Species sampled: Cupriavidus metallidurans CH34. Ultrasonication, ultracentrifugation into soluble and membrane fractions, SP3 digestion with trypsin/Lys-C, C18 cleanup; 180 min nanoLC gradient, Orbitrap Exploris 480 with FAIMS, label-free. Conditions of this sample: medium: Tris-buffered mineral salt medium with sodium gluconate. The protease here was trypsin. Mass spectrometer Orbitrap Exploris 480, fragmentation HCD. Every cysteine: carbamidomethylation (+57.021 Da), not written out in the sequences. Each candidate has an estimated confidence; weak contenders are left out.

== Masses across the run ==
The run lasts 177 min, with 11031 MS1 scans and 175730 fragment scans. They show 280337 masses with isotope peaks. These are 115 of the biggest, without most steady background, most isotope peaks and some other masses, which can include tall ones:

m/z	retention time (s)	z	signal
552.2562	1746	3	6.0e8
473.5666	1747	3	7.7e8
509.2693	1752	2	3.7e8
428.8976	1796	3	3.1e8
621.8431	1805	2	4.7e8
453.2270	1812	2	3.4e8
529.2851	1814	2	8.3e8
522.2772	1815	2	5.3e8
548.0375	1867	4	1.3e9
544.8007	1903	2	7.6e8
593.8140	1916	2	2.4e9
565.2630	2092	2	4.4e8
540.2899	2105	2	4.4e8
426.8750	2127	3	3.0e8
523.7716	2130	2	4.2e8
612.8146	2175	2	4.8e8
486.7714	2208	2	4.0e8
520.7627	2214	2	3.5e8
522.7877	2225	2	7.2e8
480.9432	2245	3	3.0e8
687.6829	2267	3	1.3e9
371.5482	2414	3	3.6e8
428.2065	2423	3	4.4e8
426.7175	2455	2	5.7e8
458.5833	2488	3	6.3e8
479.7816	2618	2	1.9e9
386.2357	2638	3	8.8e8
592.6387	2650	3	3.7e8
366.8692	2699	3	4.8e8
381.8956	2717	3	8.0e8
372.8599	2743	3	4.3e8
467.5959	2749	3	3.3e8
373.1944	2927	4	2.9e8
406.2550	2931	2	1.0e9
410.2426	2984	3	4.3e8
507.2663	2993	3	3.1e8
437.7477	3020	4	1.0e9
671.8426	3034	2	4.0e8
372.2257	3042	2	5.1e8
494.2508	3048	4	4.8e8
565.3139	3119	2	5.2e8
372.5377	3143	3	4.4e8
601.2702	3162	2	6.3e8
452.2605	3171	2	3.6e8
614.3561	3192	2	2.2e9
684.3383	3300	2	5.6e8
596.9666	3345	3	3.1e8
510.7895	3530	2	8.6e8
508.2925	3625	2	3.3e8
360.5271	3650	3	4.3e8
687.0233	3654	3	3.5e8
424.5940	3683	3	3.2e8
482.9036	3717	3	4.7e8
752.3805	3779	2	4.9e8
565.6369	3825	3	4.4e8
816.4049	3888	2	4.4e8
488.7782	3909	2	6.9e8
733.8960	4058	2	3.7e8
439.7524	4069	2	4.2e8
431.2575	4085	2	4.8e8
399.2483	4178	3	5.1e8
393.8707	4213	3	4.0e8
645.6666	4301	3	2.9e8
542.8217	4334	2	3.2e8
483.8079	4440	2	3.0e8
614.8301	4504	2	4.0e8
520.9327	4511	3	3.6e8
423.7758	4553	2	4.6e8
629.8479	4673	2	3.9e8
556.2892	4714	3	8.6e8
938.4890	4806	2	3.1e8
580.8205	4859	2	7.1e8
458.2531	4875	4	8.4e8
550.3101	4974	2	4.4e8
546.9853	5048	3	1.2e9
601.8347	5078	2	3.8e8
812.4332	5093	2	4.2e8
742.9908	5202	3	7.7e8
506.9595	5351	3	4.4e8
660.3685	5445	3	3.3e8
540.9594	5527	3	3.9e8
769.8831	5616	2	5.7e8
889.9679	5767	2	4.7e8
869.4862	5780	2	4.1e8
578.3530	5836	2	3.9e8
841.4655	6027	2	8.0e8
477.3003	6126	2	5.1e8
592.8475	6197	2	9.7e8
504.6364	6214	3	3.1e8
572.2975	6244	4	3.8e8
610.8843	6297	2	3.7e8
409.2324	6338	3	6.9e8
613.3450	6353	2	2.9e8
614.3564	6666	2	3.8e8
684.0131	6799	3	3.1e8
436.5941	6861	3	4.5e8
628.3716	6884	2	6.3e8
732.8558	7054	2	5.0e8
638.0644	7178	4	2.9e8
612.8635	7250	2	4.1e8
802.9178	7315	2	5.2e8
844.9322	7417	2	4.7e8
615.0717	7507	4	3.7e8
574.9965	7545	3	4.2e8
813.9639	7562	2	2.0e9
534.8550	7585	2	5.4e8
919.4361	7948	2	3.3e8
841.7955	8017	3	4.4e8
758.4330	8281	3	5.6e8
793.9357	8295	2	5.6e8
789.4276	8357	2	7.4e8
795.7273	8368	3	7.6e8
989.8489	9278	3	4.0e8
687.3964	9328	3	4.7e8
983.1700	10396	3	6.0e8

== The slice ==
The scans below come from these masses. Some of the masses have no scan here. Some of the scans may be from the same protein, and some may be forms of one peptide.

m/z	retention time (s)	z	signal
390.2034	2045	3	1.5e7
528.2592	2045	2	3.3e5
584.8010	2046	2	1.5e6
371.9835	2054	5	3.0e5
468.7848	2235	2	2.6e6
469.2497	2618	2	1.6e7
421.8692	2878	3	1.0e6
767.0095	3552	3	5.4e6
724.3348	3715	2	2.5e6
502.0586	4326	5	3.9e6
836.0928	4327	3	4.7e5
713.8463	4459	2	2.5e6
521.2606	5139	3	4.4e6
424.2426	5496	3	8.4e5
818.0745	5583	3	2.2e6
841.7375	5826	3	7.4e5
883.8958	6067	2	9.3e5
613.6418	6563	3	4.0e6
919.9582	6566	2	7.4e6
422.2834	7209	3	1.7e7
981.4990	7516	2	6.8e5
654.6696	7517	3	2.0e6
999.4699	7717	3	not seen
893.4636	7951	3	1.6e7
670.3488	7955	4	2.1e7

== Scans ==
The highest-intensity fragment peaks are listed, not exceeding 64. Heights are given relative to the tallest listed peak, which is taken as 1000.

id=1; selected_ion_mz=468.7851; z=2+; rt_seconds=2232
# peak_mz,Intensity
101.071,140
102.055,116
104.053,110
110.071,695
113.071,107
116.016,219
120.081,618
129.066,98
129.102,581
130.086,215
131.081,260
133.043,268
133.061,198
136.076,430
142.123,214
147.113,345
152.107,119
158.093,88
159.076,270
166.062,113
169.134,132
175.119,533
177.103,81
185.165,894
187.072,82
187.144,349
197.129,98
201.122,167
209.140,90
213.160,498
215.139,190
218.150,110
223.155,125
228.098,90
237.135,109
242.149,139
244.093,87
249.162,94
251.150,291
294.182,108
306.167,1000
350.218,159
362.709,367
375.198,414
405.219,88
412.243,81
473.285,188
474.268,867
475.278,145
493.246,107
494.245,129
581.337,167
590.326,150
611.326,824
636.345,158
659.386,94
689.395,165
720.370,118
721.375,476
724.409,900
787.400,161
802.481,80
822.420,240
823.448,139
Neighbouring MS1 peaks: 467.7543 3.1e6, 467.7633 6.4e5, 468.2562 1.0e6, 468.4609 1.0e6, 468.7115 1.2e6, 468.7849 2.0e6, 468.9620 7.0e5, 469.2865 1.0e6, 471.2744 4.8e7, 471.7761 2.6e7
Ions assigned:
- y1, 175.119
- y3, 375.198
- y4, 474.268
- y5, 611.326
- y5(2+), 306.167
- y6, 724.409
- y6(2+), 362.709
- y7(2+), 412.243
- b2, 213.160
- y1-NH3, 158.093
- a2, 185.165
- int. HV-CO, 209.140
- int. LH-CO, 223.155
- int. HV, 237.135
- int. LH, 251.150
- int. VLH, 350.218
- imm E, 102.055
- imm H, 110.071
Proposed sequence: LVLHVAER
Chance of being right: 0.99
Source protein: Dienelactone hydrolase (Carboxymethylenebutenolidase) (Rmet_3321, Q1LI33)

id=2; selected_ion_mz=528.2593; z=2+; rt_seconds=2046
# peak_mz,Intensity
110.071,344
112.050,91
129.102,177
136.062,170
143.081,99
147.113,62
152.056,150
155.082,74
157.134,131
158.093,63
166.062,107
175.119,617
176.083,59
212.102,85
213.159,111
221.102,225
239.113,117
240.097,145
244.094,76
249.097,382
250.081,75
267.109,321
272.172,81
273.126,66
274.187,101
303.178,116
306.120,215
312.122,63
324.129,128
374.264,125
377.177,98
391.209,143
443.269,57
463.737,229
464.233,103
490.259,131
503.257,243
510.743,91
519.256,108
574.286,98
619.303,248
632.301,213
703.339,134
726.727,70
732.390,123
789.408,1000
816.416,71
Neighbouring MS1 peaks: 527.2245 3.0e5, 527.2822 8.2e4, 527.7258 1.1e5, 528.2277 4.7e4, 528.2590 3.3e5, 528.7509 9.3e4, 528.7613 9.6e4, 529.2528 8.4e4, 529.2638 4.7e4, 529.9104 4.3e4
Ions assigned:
- y1, 175.119
- y3, 377.177
- y4, 490.259
- y5, 619.303
- y6, 732.390
- y7, 789.408
- y8(2+), 463.737
- b2, 267.109
- b3, 324.129
- y1-NH3, 158.093
- b2-H2O, 249.097
- b3-H2O, 306.120
- a2, 239.113
- parent-H2O(2+), 519.256
- imm H, 110.071
Proposed sequence: EHGIELSDR
Chance of being right: 0.99
Source protein: Dienelactone hydrolase (Carboxymethylenebutenolidase) (Rmet_3321, Q1LI33)

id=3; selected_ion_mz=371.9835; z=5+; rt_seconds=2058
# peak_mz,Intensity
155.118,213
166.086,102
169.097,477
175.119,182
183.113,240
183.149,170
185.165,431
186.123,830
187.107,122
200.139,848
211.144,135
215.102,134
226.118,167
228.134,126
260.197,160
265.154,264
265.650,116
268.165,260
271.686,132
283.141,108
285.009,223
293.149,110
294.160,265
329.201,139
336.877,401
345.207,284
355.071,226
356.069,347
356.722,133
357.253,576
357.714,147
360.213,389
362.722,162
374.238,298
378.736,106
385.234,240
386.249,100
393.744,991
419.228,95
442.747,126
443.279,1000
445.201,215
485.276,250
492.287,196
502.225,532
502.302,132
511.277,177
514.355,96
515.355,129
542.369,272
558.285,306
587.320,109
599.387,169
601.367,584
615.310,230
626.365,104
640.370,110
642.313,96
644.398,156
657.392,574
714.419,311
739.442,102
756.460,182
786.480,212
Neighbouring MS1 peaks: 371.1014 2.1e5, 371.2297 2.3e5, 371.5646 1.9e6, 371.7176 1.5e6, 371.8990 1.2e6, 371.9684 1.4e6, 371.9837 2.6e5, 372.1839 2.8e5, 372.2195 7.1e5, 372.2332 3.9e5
Ions assigned:
- y1, 175.119
- y4, 511.277
- y5, 642.313
Proposed sequence: TGGEHFDKASALMAHQR
Chance of being right: 0.40
Source protein: Dienelactone hydrolase (Carboxymethylenebutenolidase) (Rmet_3321, Q1LI33), if the peptide is right

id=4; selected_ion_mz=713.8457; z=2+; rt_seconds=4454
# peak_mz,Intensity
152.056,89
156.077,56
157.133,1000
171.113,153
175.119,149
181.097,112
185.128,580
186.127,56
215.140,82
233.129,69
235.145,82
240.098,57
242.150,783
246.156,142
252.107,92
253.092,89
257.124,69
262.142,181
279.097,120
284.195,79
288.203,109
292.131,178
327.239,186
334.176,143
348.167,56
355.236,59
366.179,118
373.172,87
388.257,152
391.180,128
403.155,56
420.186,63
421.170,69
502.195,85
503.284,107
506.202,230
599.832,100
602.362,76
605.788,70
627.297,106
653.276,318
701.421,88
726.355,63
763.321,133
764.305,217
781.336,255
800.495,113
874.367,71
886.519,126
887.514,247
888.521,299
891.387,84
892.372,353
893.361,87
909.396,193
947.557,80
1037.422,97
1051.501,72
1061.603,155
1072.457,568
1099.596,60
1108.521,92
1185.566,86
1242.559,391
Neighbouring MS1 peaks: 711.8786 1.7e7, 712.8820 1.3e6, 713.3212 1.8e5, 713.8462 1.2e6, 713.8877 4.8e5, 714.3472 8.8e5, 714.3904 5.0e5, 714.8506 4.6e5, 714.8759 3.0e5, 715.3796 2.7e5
Ions assigned:
- y2, 262.142
- y3, 391.180
- y4, 506.202
- y5, 653.276
- y6, 781.336
- y7, 909.396
- y8, 1072.457
- y10, 1242.559
- b2, 185.128
- b3, 242.150
- b4, 355.236
- y3-H2O, 373.172
- y6-H2O, 763.321
- y6-NH3, 764.305
- y7-H2O, 891.387
- y7-NH3, 892.372
- a2, 157.133
- a4, 327.239
- int. LG, 171.113
- int. QQ, 257.124
- int. LGL, 284.195
- int. YQ, 292.131
- int. GLY, 334.176
- int. YQQ, 420.186
Proposed sequence: ALGLYQQFDEDK
Chance of being right: 0.99
Source protein: Dienelactone hydrolase (Carboxymethylenebutenolidase) (Rmet_3321, Q1LI33)

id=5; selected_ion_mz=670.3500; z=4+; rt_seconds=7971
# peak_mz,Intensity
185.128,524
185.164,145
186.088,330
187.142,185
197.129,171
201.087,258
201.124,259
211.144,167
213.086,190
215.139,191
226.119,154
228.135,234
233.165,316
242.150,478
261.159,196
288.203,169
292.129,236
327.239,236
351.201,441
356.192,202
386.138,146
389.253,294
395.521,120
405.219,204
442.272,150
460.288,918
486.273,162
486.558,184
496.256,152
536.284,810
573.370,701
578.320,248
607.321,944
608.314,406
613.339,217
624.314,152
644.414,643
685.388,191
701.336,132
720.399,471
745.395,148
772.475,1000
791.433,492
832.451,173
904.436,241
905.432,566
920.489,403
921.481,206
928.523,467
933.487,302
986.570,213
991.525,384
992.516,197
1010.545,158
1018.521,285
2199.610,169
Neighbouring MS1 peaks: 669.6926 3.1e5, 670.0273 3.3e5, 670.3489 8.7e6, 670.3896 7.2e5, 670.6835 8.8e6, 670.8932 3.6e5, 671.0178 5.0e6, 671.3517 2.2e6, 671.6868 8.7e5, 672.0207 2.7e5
Ions assigned:
- y2, 288.203
- y3, 389.253
- y4, 460.288
- y5, 573.370
- y6, 644.414
- y8, 772.475
- y10, 986.570
- b2, 185.128
- b3, 242.150
- b8, 921.481
- b16(2+), 904.436
- y4-H2O, 442.272
- int. VGA, 228.135
Proposed sequence: ALGLYQQFDEDKGVQDVGAALATLR
Chance of being right: 0.90
Source protein: Dienelactone hydrolase (Carboxymethylenebutenolidase) (Rmet_3321, Q1LI33)

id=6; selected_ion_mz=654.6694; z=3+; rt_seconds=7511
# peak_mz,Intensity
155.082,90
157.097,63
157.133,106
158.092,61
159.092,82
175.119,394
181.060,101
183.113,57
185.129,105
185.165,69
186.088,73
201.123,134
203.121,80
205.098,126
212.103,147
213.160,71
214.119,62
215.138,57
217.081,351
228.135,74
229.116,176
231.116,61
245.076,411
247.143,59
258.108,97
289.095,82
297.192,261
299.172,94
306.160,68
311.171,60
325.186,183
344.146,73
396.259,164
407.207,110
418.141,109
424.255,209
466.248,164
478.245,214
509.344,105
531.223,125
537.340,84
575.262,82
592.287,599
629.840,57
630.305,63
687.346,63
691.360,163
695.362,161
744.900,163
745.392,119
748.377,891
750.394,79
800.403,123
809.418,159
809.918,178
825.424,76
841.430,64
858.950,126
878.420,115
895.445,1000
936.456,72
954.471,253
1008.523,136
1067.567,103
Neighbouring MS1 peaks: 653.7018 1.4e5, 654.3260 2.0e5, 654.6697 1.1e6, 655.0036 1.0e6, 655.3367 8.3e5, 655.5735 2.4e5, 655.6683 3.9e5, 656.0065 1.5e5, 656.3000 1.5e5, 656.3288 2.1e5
Ions assigned:
- y1, 175.119
- y2, 306.160
- y3, 407.207
- y4, 478.245
- y5, 592.287
- y6, 691.360
- y7, 748.377
- y8, 895.445
- y9, 1008.523
- b2, 155.082
- b3, 212.103
- b4, 325.186
- b5, 424.255
- b6, 537.340
- b8, 825.424
- b9, 954.471
- y1-NH3, 158.092
- y4-NH3(2+), 231.116
- y5-NH3, 575.262
- y8-NH3, 878.420
- b9-H2O, 936.456
- a4, 297.192
- a5, 396.259
- a6, 509.344
- int. GV, 157.097
- int. IV-CO, 185.165
- int. NA, 186.088
- int. FG, 205.098
- int. IV, 213.160
- int. VN, 214.119
- int. QE, 258.108
- int. CQ, 289.095
- int. CQE, 418.141
- int. LCQE, 531.223
Proposed sequence: GPGIVLCQEIFGVNATMR
Chance of being right: 0.99
Source protein: Dienelactone hydrolase (Carboxymethylenebutenolidase) (Rmet_3321, Q1LI33)

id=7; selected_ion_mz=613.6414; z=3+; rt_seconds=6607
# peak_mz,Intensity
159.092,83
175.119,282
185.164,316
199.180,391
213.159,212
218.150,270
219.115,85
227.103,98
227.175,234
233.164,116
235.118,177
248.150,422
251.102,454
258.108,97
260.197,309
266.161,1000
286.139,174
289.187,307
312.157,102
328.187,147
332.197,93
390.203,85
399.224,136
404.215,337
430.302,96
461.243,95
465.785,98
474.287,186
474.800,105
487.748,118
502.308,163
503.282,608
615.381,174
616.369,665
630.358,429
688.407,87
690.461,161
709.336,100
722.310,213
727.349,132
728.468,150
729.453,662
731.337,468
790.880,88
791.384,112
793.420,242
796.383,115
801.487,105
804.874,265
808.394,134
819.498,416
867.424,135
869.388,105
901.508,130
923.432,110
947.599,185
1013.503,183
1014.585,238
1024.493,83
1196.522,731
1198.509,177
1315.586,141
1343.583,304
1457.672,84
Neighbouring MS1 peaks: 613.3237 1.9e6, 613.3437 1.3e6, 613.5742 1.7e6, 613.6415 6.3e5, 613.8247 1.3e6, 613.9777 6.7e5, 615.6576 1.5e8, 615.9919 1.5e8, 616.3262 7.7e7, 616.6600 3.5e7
Ions assigned:
- y1, 175.119
- y6, 630.358
- y7, 793.420
- y9, 1013.503
- b7, 727.349
- b7-H2O, 709.336
- b8-H2O, 808.394
Proposed sequence: LPDVACAVGYYGVGIER
Chance of being right: 0.90
Source protein: Dienelactone hydrolase (Carboxymethylenebutenolidase) (Rmet_3321, Q1LI33)
Looks chimeric with: DYKEFLAVLK/2 at m/z 613.34, with y2 260.197, y4 430.302, y6 690.461, y7 819.498, b7 867.424, y8 947.599

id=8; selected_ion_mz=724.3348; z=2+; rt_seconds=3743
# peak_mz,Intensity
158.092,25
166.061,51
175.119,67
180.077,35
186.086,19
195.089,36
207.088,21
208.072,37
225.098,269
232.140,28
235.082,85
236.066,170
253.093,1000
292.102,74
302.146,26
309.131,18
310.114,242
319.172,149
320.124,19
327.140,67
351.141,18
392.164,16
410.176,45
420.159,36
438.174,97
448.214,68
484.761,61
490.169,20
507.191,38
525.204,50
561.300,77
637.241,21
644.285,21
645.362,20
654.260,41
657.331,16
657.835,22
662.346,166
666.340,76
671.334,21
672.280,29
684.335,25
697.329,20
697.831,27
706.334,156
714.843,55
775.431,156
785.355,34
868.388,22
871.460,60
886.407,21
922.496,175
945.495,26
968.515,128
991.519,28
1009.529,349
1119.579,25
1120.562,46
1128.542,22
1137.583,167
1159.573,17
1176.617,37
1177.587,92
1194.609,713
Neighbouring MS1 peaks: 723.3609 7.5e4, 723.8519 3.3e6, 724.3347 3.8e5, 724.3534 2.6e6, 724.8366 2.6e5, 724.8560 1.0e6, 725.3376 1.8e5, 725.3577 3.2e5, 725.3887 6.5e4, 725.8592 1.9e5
Ions assigned:
- y1, 175.119
- y6, 645.362
- y8, 871.460
- y9, 968.515
- y9(2+), 484.761
- y10, 1128.542
- b3, 320.124
- y1-NH3, 158.092
Proposed sequence: DGFCPPEAQASIR
Chance of being right: 0.90
Source protein: Dienelactone hydrolase (Carboxymethylenebutenolidase) (Rmet_3321, Q1LI33)
Looks chimeric with: DHGQSFLTLESGR/2 at m/z 723.85, with y2 232.140, b2 253.093, b3 310.114, y3 319.172, b4 438.174, y4 448.214, b5 525.204, y5 561.300, y6 662.346, y7 775.431, b7 785.355, b8 886.407, y8 922.496, y9 1009.529, y10 1137.583, y11 1194.609

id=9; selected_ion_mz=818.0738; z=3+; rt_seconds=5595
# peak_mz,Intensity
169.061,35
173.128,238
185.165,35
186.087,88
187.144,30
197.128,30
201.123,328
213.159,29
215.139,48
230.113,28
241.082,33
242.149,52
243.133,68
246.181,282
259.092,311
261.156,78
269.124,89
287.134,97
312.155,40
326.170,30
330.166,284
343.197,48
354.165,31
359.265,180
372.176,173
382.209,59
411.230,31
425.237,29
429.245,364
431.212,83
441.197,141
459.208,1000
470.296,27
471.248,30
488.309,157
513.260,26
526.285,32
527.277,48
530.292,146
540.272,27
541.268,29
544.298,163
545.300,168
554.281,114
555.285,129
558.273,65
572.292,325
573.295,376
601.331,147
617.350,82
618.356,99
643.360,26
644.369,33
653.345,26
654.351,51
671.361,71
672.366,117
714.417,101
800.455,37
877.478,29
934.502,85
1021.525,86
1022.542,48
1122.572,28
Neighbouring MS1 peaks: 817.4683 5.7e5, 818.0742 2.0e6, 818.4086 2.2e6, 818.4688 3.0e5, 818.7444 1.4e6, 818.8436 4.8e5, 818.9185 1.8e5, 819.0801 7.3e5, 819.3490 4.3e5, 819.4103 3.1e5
Ions assigned:
- y3, 261.156
- y5, 429.245
- y6, 530.292
- y7, 601.331
- y8, 714.417
- y9, 877.478
- y10, 934.502
- y11, 1021.525
- b2, 186.087
- b3, 287.134
- b2-NH3, 169.061
- b3-H2O, 269.124
- b4-H2O, 382.209
Proposed sequence: GQTIQIQTQDGNFSGYLATPAGGK
Chance of being right: 0.90
Source protein: Dienelactone hydrolase (Carboxymethylenebutenolidase) (Rmet_3321, Q1LI33)

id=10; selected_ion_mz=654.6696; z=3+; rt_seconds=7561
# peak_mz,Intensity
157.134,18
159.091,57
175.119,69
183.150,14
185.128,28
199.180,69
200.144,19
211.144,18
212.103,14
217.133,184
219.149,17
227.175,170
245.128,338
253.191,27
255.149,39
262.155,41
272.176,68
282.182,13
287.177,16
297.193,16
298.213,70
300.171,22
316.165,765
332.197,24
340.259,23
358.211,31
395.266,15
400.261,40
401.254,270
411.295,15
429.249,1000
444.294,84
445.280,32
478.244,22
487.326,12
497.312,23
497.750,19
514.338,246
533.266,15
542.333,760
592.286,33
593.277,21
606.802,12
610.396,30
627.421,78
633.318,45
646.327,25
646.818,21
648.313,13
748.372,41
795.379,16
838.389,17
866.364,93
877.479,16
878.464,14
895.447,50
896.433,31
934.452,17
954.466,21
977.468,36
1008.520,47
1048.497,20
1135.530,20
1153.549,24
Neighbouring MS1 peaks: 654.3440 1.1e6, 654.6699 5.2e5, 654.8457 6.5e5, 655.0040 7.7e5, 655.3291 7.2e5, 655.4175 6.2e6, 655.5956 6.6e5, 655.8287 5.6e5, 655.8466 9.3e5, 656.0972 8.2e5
Same precursor as scan 6. Shared peaks include scan 6's b3, b9, y1, y4, y5, y7, y8 and y9.
Ions assigned:
- y1, 175.119
- y4, 478.244
- y5, 592.286
- y7, 748.372
- y8, 895.447
- y9, 1008.520
- y11(2+), 633.318
- b3, 212.103
- b9, 954.466
Proposed sequence: GPGIVLCQEIFGVNATMR
Chance of being right: 0.90
Source protein: Dienelactone hydrolase (Carboxymethylenebutenolidase) (Rmet_3321, Q1LI33)

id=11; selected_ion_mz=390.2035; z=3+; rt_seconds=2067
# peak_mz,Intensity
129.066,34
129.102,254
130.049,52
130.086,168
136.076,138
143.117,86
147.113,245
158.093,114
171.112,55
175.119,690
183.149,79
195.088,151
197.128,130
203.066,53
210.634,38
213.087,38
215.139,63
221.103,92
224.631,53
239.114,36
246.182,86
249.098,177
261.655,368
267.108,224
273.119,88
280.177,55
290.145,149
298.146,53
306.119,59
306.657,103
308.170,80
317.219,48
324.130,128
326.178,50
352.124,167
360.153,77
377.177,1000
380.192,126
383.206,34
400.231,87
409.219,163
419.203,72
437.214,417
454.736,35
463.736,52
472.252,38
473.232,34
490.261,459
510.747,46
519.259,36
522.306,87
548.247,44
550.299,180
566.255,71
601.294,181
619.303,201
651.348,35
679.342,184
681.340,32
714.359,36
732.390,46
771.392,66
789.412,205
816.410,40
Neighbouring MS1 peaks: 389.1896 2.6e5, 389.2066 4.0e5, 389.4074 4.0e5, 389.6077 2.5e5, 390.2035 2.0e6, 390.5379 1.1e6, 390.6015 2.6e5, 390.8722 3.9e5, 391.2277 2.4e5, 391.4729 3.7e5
Compared with scan 2, this peptide measures about 113.08 Da heavier. The two peak together, so the shorter may have broken off the longer in the ion source. Recurring here: scan 2's y1, y3, y4, y5, y6, y7 and y8(2+). Moved by the same mass: scan 2's b2 to 380.192 (b3 here), b3 to 437.214 (b4 here).
Ions assigned:
- y1, 175.119
- y2, 290.145
- y3, 377.177
- y4, 490.261
- y5, 619.303
- y6, 732.390
- y7, 789.412
- y8(2+), 463.736
- b3, 380.192
- b4, 437.214
- b5, 550.299
- b6, 679.342
- y1-NH3, 158.093
- y2-NH3, 273.119
- y3-NH3, 360.153
- y4-H2O, 472.252
- y4-NH3, 473.232
- y5-H2O, 601.294
- y7-H2O, 771.392
- y8-H2O(2+), 454.736
- y9-H2O(2+), 519.259
- b4-H2O, 419.203
- a2, 215.139
- a4, 409.219
- a5, 522.306
- a6, 651.348
- int. GI-CO, 143.117
- int. GI, 171.112
- int. HG, 195.088
- int. SD, 203.066
- int. EH-CO, 239.114
- int. EH-H2O, 249.098
- int. EH, 267.108
- int. EHG-H2O, 306.119
- int. HGI, 308.170
- int. EHG, 324.130
Proposed sequence: IEHGIELSDR
Chance of being right: 0.99
Source protein: Dienelactone hydrolase (Carboxymethylenebutenolidase) (Rmet_3321, Q1LI33)

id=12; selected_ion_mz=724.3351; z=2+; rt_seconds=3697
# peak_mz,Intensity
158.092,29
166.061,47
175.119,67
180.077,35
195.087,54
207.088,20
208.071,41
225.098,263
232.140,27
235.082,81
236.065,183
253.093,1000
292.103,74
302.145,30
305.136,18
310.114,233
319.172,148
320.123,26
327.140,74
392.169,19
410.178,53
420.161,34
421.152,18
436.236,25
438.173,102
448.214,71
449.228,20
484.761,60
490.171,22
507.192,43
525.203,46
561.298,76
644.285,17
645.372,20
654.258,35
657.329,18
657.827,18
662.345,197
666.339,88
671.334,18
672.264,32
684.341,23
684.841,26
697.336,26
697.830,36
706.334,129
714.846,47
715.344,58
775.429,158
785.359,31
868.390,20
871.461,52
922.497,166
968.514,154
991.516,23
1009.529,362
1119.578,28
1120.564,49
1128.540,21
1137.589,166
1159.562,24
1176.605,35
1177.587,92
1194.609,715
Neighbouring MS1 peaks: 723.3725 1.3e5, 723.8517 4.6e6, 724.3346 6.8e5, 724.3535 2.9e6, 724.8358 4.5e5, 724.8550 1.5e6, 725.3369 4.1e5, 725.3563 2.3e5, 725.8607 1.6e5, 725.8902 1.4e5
The same precursor as scan 8. Recurring here: scan 8's b3, y1, y6, y8, y9, y9(2+) and y10.
Ions assigned:
- y1, 175.119
- y6, 645.372
- y8, 871.461
- y8(2+), 436.236
- y9, 968.514
- y9(2+), 484.761
- y10, 1128.540
- b3, 320.123
- y1-NH3, 158.092
Proposed sequence: DGFCPPEAQASIR
Chance of being right: 0.90
Source protein: Dienelactone hydrolase (Carboxymethylenebutenolidase) (Rmet_3321, Q1LI33)
Looks chimeric with: DHGQSFLTLESGR/2 at m/z 723.85, with y2 232.140, b2 253.093, b3 310.114, y3 319.172, b4 438.173, y4 448.214, b5 525.203, y5 561.298, y6 662.345, y7 775.429, b7 785.359, y8 922.497, y9 1009.529, y10 1137.589, y11 1194.609

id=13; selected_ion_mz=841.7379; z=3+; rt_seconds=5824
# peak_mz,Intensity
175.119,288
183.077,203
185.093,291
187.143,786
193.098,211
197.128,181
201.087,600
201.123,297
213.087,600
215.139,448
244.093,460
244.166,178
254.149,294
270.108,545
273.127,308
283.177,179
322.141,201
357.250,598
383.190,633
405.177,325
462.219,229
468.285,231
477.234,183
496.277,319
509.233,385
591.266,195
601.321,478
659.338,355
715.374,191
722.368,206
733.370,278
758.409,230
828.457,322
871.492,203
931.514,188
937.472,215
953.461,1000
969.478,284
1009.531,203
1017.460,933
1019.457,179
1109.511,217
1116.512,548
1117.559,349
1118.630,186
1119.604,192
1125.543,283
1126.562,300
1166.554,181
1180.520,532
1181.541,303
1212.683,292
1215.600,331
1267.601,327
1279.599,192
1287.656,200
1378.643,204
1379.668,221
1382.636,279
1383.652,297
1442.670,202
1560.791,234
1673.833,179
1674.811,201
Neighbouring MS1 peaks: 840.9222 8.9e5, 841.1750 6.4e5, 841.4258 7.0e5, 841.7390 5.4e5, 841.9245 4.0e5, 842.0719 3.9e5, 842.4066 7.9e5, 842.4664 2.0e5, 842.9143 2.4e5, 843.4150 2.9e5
Ions assigned:
- y1, 175.119
- y5, 601.321
- y9, 1017.460
- y9(2+), 509.233
- y10, 1180.520
- y11, 1279.599
- y12, 1442.670
- y17(2+), 969.478
- b2, 201.087
- y9-CH4SO, 953.461
- y9-CH4SO(2+), 477.234
- y11-CH4SO, 1215.600
- y17-CH4SO(2+), 937.472
- b2-H2O, 183.077
- b4-H2O, 383.190
- int. PGV, 254.149
- int. PGVEL, 496.277
- int. PGVELY, 659.338
Proposed sequence: EALSGQPGVELYVYPGM(+15.99)DHAFAR
Chance of being right: 0.90
Source protein: Dienelactone hydrolase (Carboxymethylenebutenolidase) (Rmet_3321, Q1LI33)

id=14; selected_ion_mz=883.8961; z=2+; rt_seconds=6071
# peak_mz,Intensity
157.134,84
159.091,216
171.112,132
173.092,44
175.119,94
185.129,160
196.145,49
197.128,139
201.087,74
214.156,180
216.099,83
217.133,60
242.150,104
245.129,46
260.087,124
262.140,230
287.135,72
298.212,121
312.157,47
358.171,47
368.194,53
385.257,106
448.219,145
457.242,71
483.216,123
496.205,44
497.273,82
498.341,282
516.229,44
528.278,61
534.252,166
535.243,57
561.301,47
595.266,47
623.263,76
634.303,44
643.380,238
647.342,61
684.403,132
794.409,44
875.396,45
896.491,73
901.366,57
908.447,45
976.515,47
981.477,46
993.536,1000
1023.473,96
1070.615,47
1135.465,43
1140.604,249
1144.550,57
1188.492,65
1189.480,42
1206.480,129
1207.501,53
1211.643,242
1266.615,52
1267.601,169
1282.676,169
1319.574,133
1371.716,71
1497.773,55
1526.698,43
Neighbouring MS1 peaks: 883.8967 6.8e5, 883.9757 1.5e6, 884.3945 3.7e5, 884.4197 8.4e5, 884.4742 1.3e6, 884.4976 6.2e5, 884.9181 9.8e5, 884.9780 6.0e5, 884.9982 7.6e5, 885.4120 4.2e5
Ions assigned:
- y2, 262.140
- y3, 448.219
- y4, 561.301
- y8, 981.477
- y9, 1144.550
- b2, 201.087
- b6, 623.263
- b8, 901.366
- b10, 1135.465
- b11, 1206.480
- b12, 1319.574
- b11-H2O, 1188.492
- a2, 173.092
- a6, 595.266
- parent-NH3(2+), 875.396
- imm W, 159.091
Proposed sequence: AEMGPHYDFSALWDK
Chance of being right: 0.99
Source protein: Dienelactone hydrolase (Carboxymethylenebutenolidase) (Rmet_3321, Q1LI33)
Looks chimeric with: VAVSQAAFPPDADIPLR/2 at m/z 883.97, with b2 171.112, y1 175.119, y3 385.257, y4 498.341, y6 684.403, y8 896.491, y9 993.536, y10 1140.604, y11 1211.643, y12 1282.676, y14 1497.773

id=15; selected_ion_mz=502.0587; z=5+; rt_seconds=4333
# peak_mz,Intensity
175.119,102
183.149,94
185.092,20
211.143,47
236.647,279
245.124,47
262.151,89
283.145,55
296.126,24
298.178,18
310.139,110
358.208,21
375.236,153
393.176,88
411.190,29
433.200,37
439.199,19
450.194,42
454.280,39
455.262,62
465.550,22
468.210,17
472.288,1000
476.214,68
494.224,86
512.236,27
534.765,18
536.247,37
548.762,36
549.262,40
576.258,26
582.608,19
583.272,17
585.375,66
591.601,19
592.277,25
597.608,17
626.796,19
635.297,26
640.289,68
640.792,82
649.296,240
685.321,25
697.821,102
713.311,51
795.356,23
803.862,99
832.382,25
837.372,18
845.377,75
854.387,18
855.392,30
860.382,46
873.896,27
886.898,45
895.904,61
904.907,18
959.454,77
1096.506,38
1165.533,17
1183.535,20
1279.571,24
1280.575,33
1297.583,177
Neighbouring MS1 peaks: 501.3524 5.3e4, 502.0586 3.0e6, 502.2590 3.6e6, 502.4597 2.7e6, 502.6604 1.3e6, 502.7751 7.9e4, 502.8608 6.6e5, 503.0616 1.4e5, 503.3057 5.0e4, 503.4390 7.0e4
Ions assigned:
- y1, 175.119
- y2, 262.151
- y3, 375.236
- y4, 472.288
- y4(2+), 236.647
- y5, 585.375
- b3, 439.199
- b4, 576.258
- b5, 713.311
- b6, 860.382
- b7, 959.454
- b8, 1096.506
- b8(2+), 548.762
- b9, 1183.535
- b9(2+), 592.277
- b10, 1297.583
- b10(2+), 649.296
- b10(3+), 433.200
- b11(2+), 697.821
- b11(3+), 465.550
- b13(2+), 803.862
- b13(3+), 536.247
- b14(2+), 854.387
- b15(2+), 904.907
- y2-NH3, 245.124
- y3-NH3, 358.208
- y4-H2O, 454.280
- y4-NH3, 455.262
- b9-H2O, 1165.533
- b9-H2O(2+), 583.272
- b10-H2O, 1279.571
- b10-NH3, 1280.575
- b10-H2O(2+), 640.289
- b10-NH3(2+), 640.792
- b13-NH3(2+), 795.356
- b14-H2O(2+), 845.377
- b15-H2O(2+), 895.904
- a2, 283.145
- a5, 685.321
- int. IP-CO, 183.149
- int. IP, 211.143
- int. PLS, 298.178
- int. PPD, 310.139
- int. PPDT, 411.190
- int. PPDTT, 512.236
- b8(2+) isotope, 549.262
Proposed sequence: FYQHHFVHSNPPDTTLIPLSR
Chance of being right: 0.99
Source protein: Dienelactone hydrolase (Carboxymethylenebutenolidase) (Rmet_3321, Q1LI33)

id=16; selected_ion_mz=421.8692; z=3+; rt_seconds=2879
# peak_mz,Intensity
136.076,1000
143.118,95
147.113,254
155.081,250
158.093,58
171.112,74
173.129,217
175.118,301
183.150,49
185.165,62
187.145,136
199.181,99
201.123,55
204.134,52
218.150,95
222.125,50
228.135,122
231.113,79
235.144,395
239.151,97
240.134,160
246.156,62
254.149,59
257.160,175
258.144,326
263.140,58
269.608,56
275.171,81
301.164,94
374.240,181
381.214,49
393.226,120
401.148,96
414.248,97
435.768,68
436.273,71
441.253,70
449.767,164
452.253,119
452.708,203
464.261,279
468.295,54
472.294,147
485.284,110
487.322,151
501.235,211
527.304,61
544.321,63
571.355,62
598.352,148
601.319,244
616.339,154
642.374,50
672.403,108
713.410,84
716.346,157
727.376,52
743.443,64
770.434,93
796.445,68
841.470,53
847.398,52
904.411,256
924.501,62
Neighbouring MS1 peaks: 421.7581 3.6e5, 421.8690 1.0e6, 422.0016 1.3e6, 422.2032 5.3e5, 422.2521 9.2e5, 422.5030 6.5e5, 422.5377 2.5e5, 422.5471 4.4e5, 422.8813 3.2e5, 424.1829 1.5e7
Ions assigned:
- y1, 175.118
- y2, 246.156
- y3, 393.226
- y4, 464.261
- y5, 601.319
- y5(2+), 301.164
- y6, 716.346
- y7, 847.398
- y8, 904.411
- y8(2+), 452.708
- y9(2+), 501.235
- b2, 263.140
- y1-NH3, 158.093
- a2, 235.144
- int. PG, 155.081
- int. PGMD, 401.148
- imm Y, 136.076
Proposed sequence: VYPGMDHAFAR
Chance of being right: 0.99
Source protein: Dienelactone hydrolase (Carboxymethylenebutenolidase) (Rmet_3321, Q1LI33)

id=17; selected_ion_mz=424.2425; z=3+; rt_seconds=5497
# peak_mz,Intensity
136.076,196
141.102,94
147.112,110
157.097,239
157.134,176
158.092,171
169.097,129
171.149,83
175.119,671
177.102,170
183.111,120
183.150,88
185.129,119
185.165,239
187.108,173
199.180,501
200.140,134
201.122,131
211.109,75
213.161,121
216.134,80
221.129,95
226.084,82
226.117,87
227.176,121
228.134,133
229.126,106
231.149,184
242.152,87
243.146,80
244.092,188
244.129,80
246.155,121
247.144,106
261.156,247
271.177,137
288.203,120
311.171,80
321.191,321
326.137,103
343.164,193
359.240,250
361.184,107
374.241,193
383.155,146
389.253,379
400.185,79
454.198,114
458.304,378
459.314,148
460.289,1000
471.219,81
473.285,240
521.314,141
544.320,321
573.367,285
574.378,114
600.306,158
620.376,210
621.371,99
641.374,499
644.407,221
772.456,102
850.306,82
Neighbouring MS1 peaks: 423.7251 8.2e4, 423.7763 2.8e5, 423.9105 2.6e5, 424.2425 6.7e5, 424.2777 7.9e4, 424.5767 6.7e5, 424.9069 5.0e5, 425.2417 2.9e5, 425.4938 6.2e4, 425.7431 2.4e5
Against scan 5, this peptide measures about 1407.67 Da lighter. The peaks in common include that scan's y2, y3, y4, y5 and y6.
Ions assigned:
- y1, 175.119
- y2, 288.203
- y3, 389.253
- y4, 460.289
- y5, 573.367
- y6, 644.407
- y8, 772.456
- b2, 157.097
- b4, 400.185
- y1-NH3, 158.092
- y2-NH3, 271.177
- b4-NH3, 383.155
- int. VGA, 228.134
Proposed sequence: GVQDVGAALATLR
Chance of being right: 0.99
Source protein: Dienelactone hydrolase (Carboxymethylenebutenolidase) (Rmet_3321, Q1LI33)

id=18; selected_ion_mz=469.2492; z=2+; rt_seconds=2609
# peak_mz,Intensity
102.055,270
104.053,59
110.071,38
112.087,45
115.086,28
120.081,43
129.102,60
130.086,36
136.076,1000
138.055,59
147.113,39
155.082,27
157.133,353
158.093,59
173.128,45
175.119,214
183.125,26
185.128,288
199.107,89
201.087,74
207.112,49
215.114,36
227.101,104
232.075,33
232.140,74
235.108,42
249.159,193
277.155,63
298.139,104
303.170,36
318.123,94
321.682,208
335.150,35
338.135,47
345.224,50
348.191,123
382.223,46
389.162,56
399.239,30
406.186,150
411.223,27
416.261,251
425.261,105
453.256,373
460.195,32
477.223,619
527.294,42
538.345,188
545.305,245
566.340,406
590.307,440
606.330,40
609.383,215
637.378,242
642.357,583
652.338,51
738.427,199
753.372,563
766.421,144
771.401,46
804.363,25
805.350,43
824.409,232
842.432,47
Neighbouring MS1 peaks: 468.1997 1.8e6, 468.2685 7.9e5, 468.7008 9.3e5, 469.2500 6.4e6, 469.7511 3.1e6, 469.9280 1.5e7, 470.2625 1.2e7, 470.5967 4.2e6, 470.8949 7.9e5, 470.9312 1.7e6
Ions assigned:
- y1, 175.119
- y2, 335.150
- y3, 406.186
- y4, 477.223
- y5, 590.307
- y6, 753.372
- y7, 824.409
- b2, 185.128
- b3, 348.191
- y1-NH3, 158.093
- y2-NH3, 318.123
- y3-NH3, 389.162
- y4-NH3, 460.195
- a2, 157.133
- int. AY-CO, 207.112
- int. AC, 232.075
- int. AY, 235.108
- int. YL-CO, 249.159
- int. YL, 277.155
- imm R-NH3, 112.087
- imm Y, 136.076
Proposed sequence: LAYLAACR
Chance of being right: 0.99
Source protein: Dienelactone hydrolase (Carboxymethylenebutenolidase) (Rmet_3321, Q1LI33)
Looks chimeric with: RAPGALAEPEAIGR/3 at m/z 469.93, with y2 232.140, y3 345.224, y4 416.261, b5 453.256, y5 545.305, b6 566.340, b7 637.378, y6 642.357, b8 766.421, y7 771.401, y8 842.432

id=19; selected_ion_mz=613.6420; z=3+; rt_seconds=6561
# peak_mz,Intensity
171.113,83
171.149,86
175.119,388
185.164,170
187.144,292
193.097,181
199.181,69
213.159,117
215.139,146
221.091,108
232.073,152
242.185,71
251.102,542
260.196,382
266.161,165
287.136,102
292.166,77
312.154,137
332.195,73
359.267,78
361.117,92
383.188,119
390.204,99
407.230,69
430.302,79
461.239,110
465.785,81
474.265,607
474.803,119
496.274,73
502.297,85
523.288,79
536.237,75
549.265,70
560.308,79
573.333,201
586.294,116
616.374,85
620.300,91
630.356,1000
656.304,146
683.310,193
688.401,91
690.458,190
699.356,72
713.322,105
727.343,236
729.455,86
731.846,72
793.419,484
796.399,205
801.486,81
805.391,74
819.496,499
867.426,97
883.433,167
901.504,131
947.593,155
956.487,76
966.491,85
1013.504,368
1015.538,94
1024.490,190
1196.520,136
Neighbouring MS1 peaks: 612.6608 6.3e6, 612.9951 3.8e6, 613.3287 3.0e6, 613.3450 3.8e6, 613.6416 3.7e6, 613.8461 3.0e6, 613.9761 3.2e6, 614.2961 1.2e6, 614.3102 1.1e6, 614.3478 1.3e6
The same precursor as scan 7. Recurring here: that scan's b7, y1, y6, y7 and y9.
Ions assigned:
- y1, 175.119
- y4, 474.265
- y5, 573.333
- y6, 630.356
- y7, 793.419
- y8, 956.487
- y9, 1013.504
- b5, 496.274
- b6, 656.304
- b7, 727.343
- b9, 883.433
- y2-NH3, 287.136
- b4-H2O, 407.230
- int. PDV, 312.154
Proposed sequence: LPDVACAVGYYGVGIER
Chance of being right: 0.99
Source protein: Dienelactone hydrolase (Carboxymethylenebutenolidase) (Rmet_3321, Q1LI33)

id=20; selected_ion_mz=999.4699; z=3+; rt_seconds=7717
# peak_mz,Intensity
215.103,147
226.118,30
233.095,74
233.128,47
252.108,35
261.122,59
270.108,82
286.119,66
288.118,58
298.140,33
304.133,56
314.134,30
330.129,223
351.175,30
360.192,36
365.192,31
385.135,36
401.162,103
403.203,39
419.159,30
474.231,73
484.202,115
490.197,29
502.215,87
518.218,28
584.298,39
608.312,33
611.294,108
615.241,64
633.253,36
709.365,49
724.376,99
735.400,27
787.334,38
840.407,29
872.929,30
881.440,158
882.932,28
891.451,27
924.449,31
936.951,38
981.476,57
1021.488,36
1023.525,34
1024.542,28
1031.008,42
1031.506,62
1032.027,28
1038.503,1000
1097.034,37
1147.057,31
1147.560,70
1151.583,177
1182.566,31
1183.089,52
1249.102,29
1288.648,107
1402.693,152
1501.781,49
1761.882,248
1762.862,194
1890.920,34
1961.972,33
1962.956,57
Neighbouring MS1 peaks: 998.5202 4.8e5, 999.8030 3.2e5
Ions assigned:
- y6, 608.312
- y7, 709.365
- y8, 840.407
- y10, 1038.503
- y11, 1151.583
- y12, 1288.648
- y13, 1402.693
- y14, 1501.781
- y16, 1761.882
- y16(2+), 881.440
- y17, 1890.920
- y18, 1961.972
- y18(2+), 981.476
- y19(2+), 1031.008
- y21(2+), 1147.057
- y22(2+), 1182.566
- b2, 215.103
- b3, 330.129
- b4, 401.162
- b5, 502.215
- b6, 633.253
- y10-NH3, 1021.488
- y16-NH3(2+), 872.929
- y17-H2O(2+), 936.951
- b5-H2O, 484.202
- b6-H2O, 615.241
- b8-H2O, 787.334
- int. TM, 233.095
- int. PY-CO, 233.128
- int. NH, 252.108
- int. PY, 261.122
- int. DAT-H2O, 270.108
- int. ATM-H2O, 286.119
- int. DAT, 288.118
- int. AEP, 298.140
- int. ATM, 304.133
- int. VNH, 351.175
- int. PYV, 360.192
- int. NHI, 365.192
- int. ATMV, 403.203
- int. DATM, 419.159
- int. PYVN, 474.231
- int. PYVNH, 611.294
- int. PYVNHI, 724.376
- y19(2+) isotope, 1031.506
- y21(2+) isotope, 1147.560
Proposed sequence: DVDATMATMVAEPYVNHIPTMTGGVGYR
Chance of being right: 0.99
Source protein: Dienelactone hydrolase (Carboxymethylenebutenolidase) (Rmet_3321, Q1LI33)

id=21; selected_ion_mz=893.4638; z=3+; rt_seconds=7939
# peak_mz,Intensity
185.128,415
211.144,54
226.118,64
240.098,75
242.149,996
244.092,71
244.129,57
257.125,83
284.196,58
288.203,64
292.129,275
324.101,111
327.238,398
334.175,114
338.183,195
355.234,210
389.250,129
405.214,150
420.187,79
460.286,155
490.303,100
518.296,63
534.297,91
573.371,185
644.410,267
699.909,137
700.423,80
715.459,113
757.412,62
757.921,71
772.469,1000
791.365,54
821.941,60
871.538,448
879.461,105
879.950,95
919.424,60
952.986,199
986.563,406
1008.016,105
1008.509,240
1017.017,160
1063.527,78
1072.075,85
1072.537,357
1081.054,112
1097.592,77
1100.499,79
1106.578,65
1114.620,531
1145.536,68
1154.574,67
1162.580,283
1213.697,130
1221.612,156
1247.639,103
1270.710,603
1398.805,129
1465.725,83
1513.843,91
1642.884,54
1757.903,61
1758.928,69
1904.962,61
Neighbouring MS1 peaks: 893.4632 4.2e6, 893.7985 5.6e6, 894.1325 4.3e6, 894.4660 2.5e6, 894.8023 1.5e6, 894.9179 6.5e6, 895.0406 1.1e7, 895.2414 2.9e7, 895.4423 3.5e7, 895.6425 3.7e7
The same neutral mass as scan 5, in a different charge state. Shared peaks include scan 5's b3, y2, y3, y4, y5, y6, y8 and y10.
Ions assigned:
- y2, 288.203
- y3, 389.250
- y4, 460.286
- y5, 573.371
- y6, 644.410
- y8, 772.469
- y9, 871.538
- y10, 986.563
- y11, 1114.620
- y12, 1213.697
- y13, 1270.710
- y14, 1398.805
- y14(2+), 699.909
- y15, 1513.843
- y15(2+), 757.412
- y16, 1642.884
- y16(2+), 821.941
- y17, 1757.903
- y17(2+), 879.461
- y18, 1904.962
- y18(2+), 952.986
- y19(2+), 1017.017
- y20(2+), 1081.054
- y21(2+), 1162.580
- y23(2+), 1247.639
- b2, 185.128
- b3, 242.149
- b4, 355.234
- b5, 518.296
- y11-NH3, 1097.592
- y19-H2O(2+), 1008.016
- y19-NH3(2+), 1008.509
- y20-NH3(2+), 1072.537
- a4, 327.238
- a5, 490.303
- int. QD, 244.092
- int. DK, 244.129
- int. QQ, 257.125
- int. LGL, 284.196
- int. YQ, 292.129
- int. GLY, 334.175
- int. LYQ, 405.214
- int. YQQ, 420.187
- y15(2+) isotope, 757.921
Proposed sequence: ALGLYQQFDEDKGVQDVGAALATLR
Chance of being right: 0.99
Source protein: Dienelactone hydrolase (Carboxymethylenebutenolidase) (Rmet_3321, Q1LI33)

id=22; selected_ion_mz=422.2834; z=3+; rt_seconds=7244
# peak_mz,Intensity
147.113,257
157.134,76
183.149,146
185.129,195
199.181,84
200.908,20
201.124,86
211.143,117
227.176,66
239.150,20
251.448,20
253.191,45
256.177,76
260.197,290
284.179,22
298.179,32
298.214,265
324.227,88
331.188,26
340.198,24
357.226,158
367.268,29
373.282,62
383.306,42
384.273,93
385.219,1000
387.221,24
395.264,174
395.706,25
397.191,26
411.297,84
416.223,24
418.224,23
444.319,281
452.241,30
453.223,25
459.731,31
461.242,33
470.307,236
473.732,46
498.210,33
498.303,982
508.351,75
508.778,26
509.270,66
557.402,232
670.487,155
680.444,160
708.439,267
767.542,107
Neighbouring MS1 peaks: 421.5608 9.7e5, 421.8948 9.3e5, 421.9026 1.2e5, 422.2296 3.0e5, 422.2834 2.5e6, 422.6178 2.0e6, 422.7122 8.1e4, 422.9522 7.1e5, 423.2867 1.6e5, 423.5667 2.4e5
Ions assigned:
- y1, 147.113
- y2, 260.197
- y3, 373.282
- y4, 444.319
- y5, 557.402
- y6, 670.487
- y7, 767.542
- y7(2+), 384.273
- b2, 256.177
- b3, 385.219
- b4, 498.303
- b5(2+), 298.179
- b6, 708.439
- b2-NH3, 239.150
- a3, 357.226
- a4, 470.307
- a6, 680.444
- int. IA-CO, 157.134
- int. IP-CO, 183.149
- int. IA, 185.129
- int. LI-CO, 199.181
- int. IP, 211.143
- int. LI, 227.176
- int. LIA, 298.214
- int. IPL, 324.227
- int. PLIA, 395.264
- int. LIAI, 411.297
- int. PLIAI, 508.351
Proposed sequence: RVEIPLIAIIK
Chance of being right: 0.99
Source protein: Dienelactone hydrolase (Carboxymethylenebutenolidase) (Rmet_3321, Q1LI33)

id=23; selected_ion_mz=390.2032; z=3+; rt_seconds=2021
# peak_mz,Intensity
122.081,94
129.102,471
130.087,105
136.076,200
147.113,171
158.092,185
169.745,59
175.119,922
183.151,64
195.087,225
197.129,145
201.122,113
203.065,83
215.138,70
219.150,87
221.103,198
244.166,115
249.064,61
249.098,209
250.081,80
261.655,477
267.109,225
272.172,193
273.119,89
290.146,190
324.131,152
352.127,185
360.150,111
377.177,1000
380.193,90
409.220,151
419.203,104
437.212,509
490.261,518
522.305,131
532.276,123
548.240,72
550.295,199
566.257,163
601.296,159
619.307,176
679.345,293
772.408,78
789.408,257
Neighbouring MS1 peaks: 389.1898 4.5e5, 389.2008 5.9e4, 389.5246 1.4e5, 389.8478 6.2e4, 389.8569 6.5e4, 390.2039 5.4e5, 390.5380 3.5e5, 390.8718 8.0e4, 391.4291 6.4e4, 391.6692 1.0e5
The same precursor as scan 11. Recurring here: that scan's b5, b6, y1, y2, y3, y4, y5 and y7.
Ions assigned:
- y1, 175.119
- y2, 290.146
- y3, 377.177
- y4, 490.261
- y5, 619.307
- y7, 789.408
- b3, 380.193
- b4, 437.212
- b5, 550.295
- b6, 679.345
- y1-NH3, 158.092
- y2-NH3, 273.119
- y3-NH3, 360.150
- y5-H2O, 601.296
- b4-H2O, 419.203
- a2, 215.138
- a4, 409.220
- a5, 522.305
- int. HG, 195.087
- int. LS, 201.122
- int. SD, 203.065
- int. EH-H2O, 249.098
- int. EH, 267.109
- int. EHG, 324.131
Proposed sequence: IEHGIELSDR
Chance of being right: 0.99
Source protein: Dienelactone hydrolase (Carboxymethylenebutenolidase) (Rmet_3321, Q1LI33)

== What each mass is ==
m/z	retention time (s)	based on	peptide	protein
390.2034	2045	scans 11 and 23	IEHGIELSDR	Dienelactone hydrolase (Carboxymethylenebutenolidase) (Q1LI33)
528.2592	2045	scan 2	EHGIELSDR	Dienelactone hydrolase (Carboxymethylenebutenolidase) (Q1LI33)
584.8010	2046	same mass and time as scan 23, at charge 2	IEHGIELSDR	Dienelactone hydrolase (Carboxymethylenebutenolidase) (Q1LI33)
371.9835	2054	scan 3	TGGEHFDKASALMAHQR (only a guess)	Dienelactone hydrolase (Carboxymethylenebutenolidase) (Q1LI33), if the peptide is right
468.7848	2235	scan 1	LVLHVAER	Dienelactone hydrolase (Carboxymethylenebutenolidase) (Q1LI33)
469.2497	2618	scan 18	LAYLAACR	Dienelactone hydrolase (Carboxymethylenebutenolidase) (Q1LI33)
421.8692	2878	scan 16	VYPGMDHAFAR	Dienelactone hydrolase (Carboxymethylenebutenolidase) (Q1LI33)
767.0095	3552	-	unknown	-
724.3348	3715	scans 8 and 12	DGFCPPEAQASIR	Dienelactone hydrolase (Carboxymethylenebutenolidase) (Q1LI33)
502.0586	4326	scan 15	FYQHHFVHSNPPDTTLIPLSR	Dienelactone hydrolase (Carboxymethylenebutenolidase) (Q1LI33)
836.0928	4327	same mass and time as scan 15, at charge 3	FYQHHFVHSNPPDTTLIPLSR	Dienelactone hydrolase (Carboxymethylenebutenolidase) (Q1LI33)
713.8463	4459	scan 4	ALGLYQQFDEDK	Dienelactone hydrolase (Carboxymethylenebutenolidase) (Q1LI33)
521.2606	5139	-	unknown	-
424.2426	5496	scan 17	GVQDVGAALATLR	Dienelactone hydrolase (Carboxymethylenebutenolidase) (Q1LI33)
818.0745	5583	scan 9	GQTIQIQTQDGNFSGYLATPAGGK	Dienelactone hydrolase (Carboxymethylenebutenolidase) (Q1LI33)
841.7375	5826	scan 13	EALSGQPGVELYVYPGM(+15.99)DHAFAR	Dienelactone hydrolase (Carboxymethylenebutenolidase) (Q1LI33)
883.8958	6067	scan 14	AEMGPHYDFSALWDK	Dienelactone hydrolase (Carboxymethylenebutenolidase) (Q1LI33)
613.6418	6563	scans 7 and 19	LPDVACAVGYYGVGIER	Dienelactone hydrolase (Carboxymethylenebutenolidase) (Q1LI33)
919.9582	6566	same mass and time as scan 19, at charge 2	LPDVACAVGYYGVGIER	Dienelactone hydrolase (Carboxymethylenebutenolidase) (Q1LI33)
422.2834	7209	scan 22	RVEIPLIAIIK	Dienelactone hydrolase (Carboxymethylenebutenolidase) (Q1LI33)
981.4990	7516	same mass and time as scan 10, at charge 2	GPGIVLCQEIFGVNATMR	Dienelactone hydrolase (Carboxymethylenebutenolidase) (Q1LI33)
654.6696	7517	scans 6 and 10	GPGIVLCQEIFGVNATMR	Dienelactone hydrolase (Carboxymethylenebutenolidase) (Q1LI33)
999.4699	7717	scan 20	DVDATMATMVAEPYVNHIPTMTGGVGYR	Dienelactone hydrolase (Carboxymethylenebutenolidase) (Q1LI33)
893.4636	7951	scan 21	ALGLYQQFDEDKGVQDVGAALATLR	Dienelactone hydrolase (Carboxymethylenebutenolidase) (Q1LI33)
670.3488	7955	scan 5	ALGLYQQFDEDKGVQDVGAALATLR	Dienelactone hydrolase (Carboxymethylenebutenolidase) (Q1LI33)

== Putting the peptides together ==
- Scans 1, 2, 4, 5, 6, 7, 8, 9, 10, 11, 12, 13, 14, 15, 16, 17, 18, 19, 20, 21, 22 and 23: 17 peptides of Dienelactone hydrolase (Carboxymethylenebutenolidase) (Rmet_3321, Q1LI33). These scans cover residues 2-43, 65-74, 81-105, 125-149, 161-204, 228-242, 252-279, 284-304 and 338-348 of its 409 residues. Scan 3 may belong here too.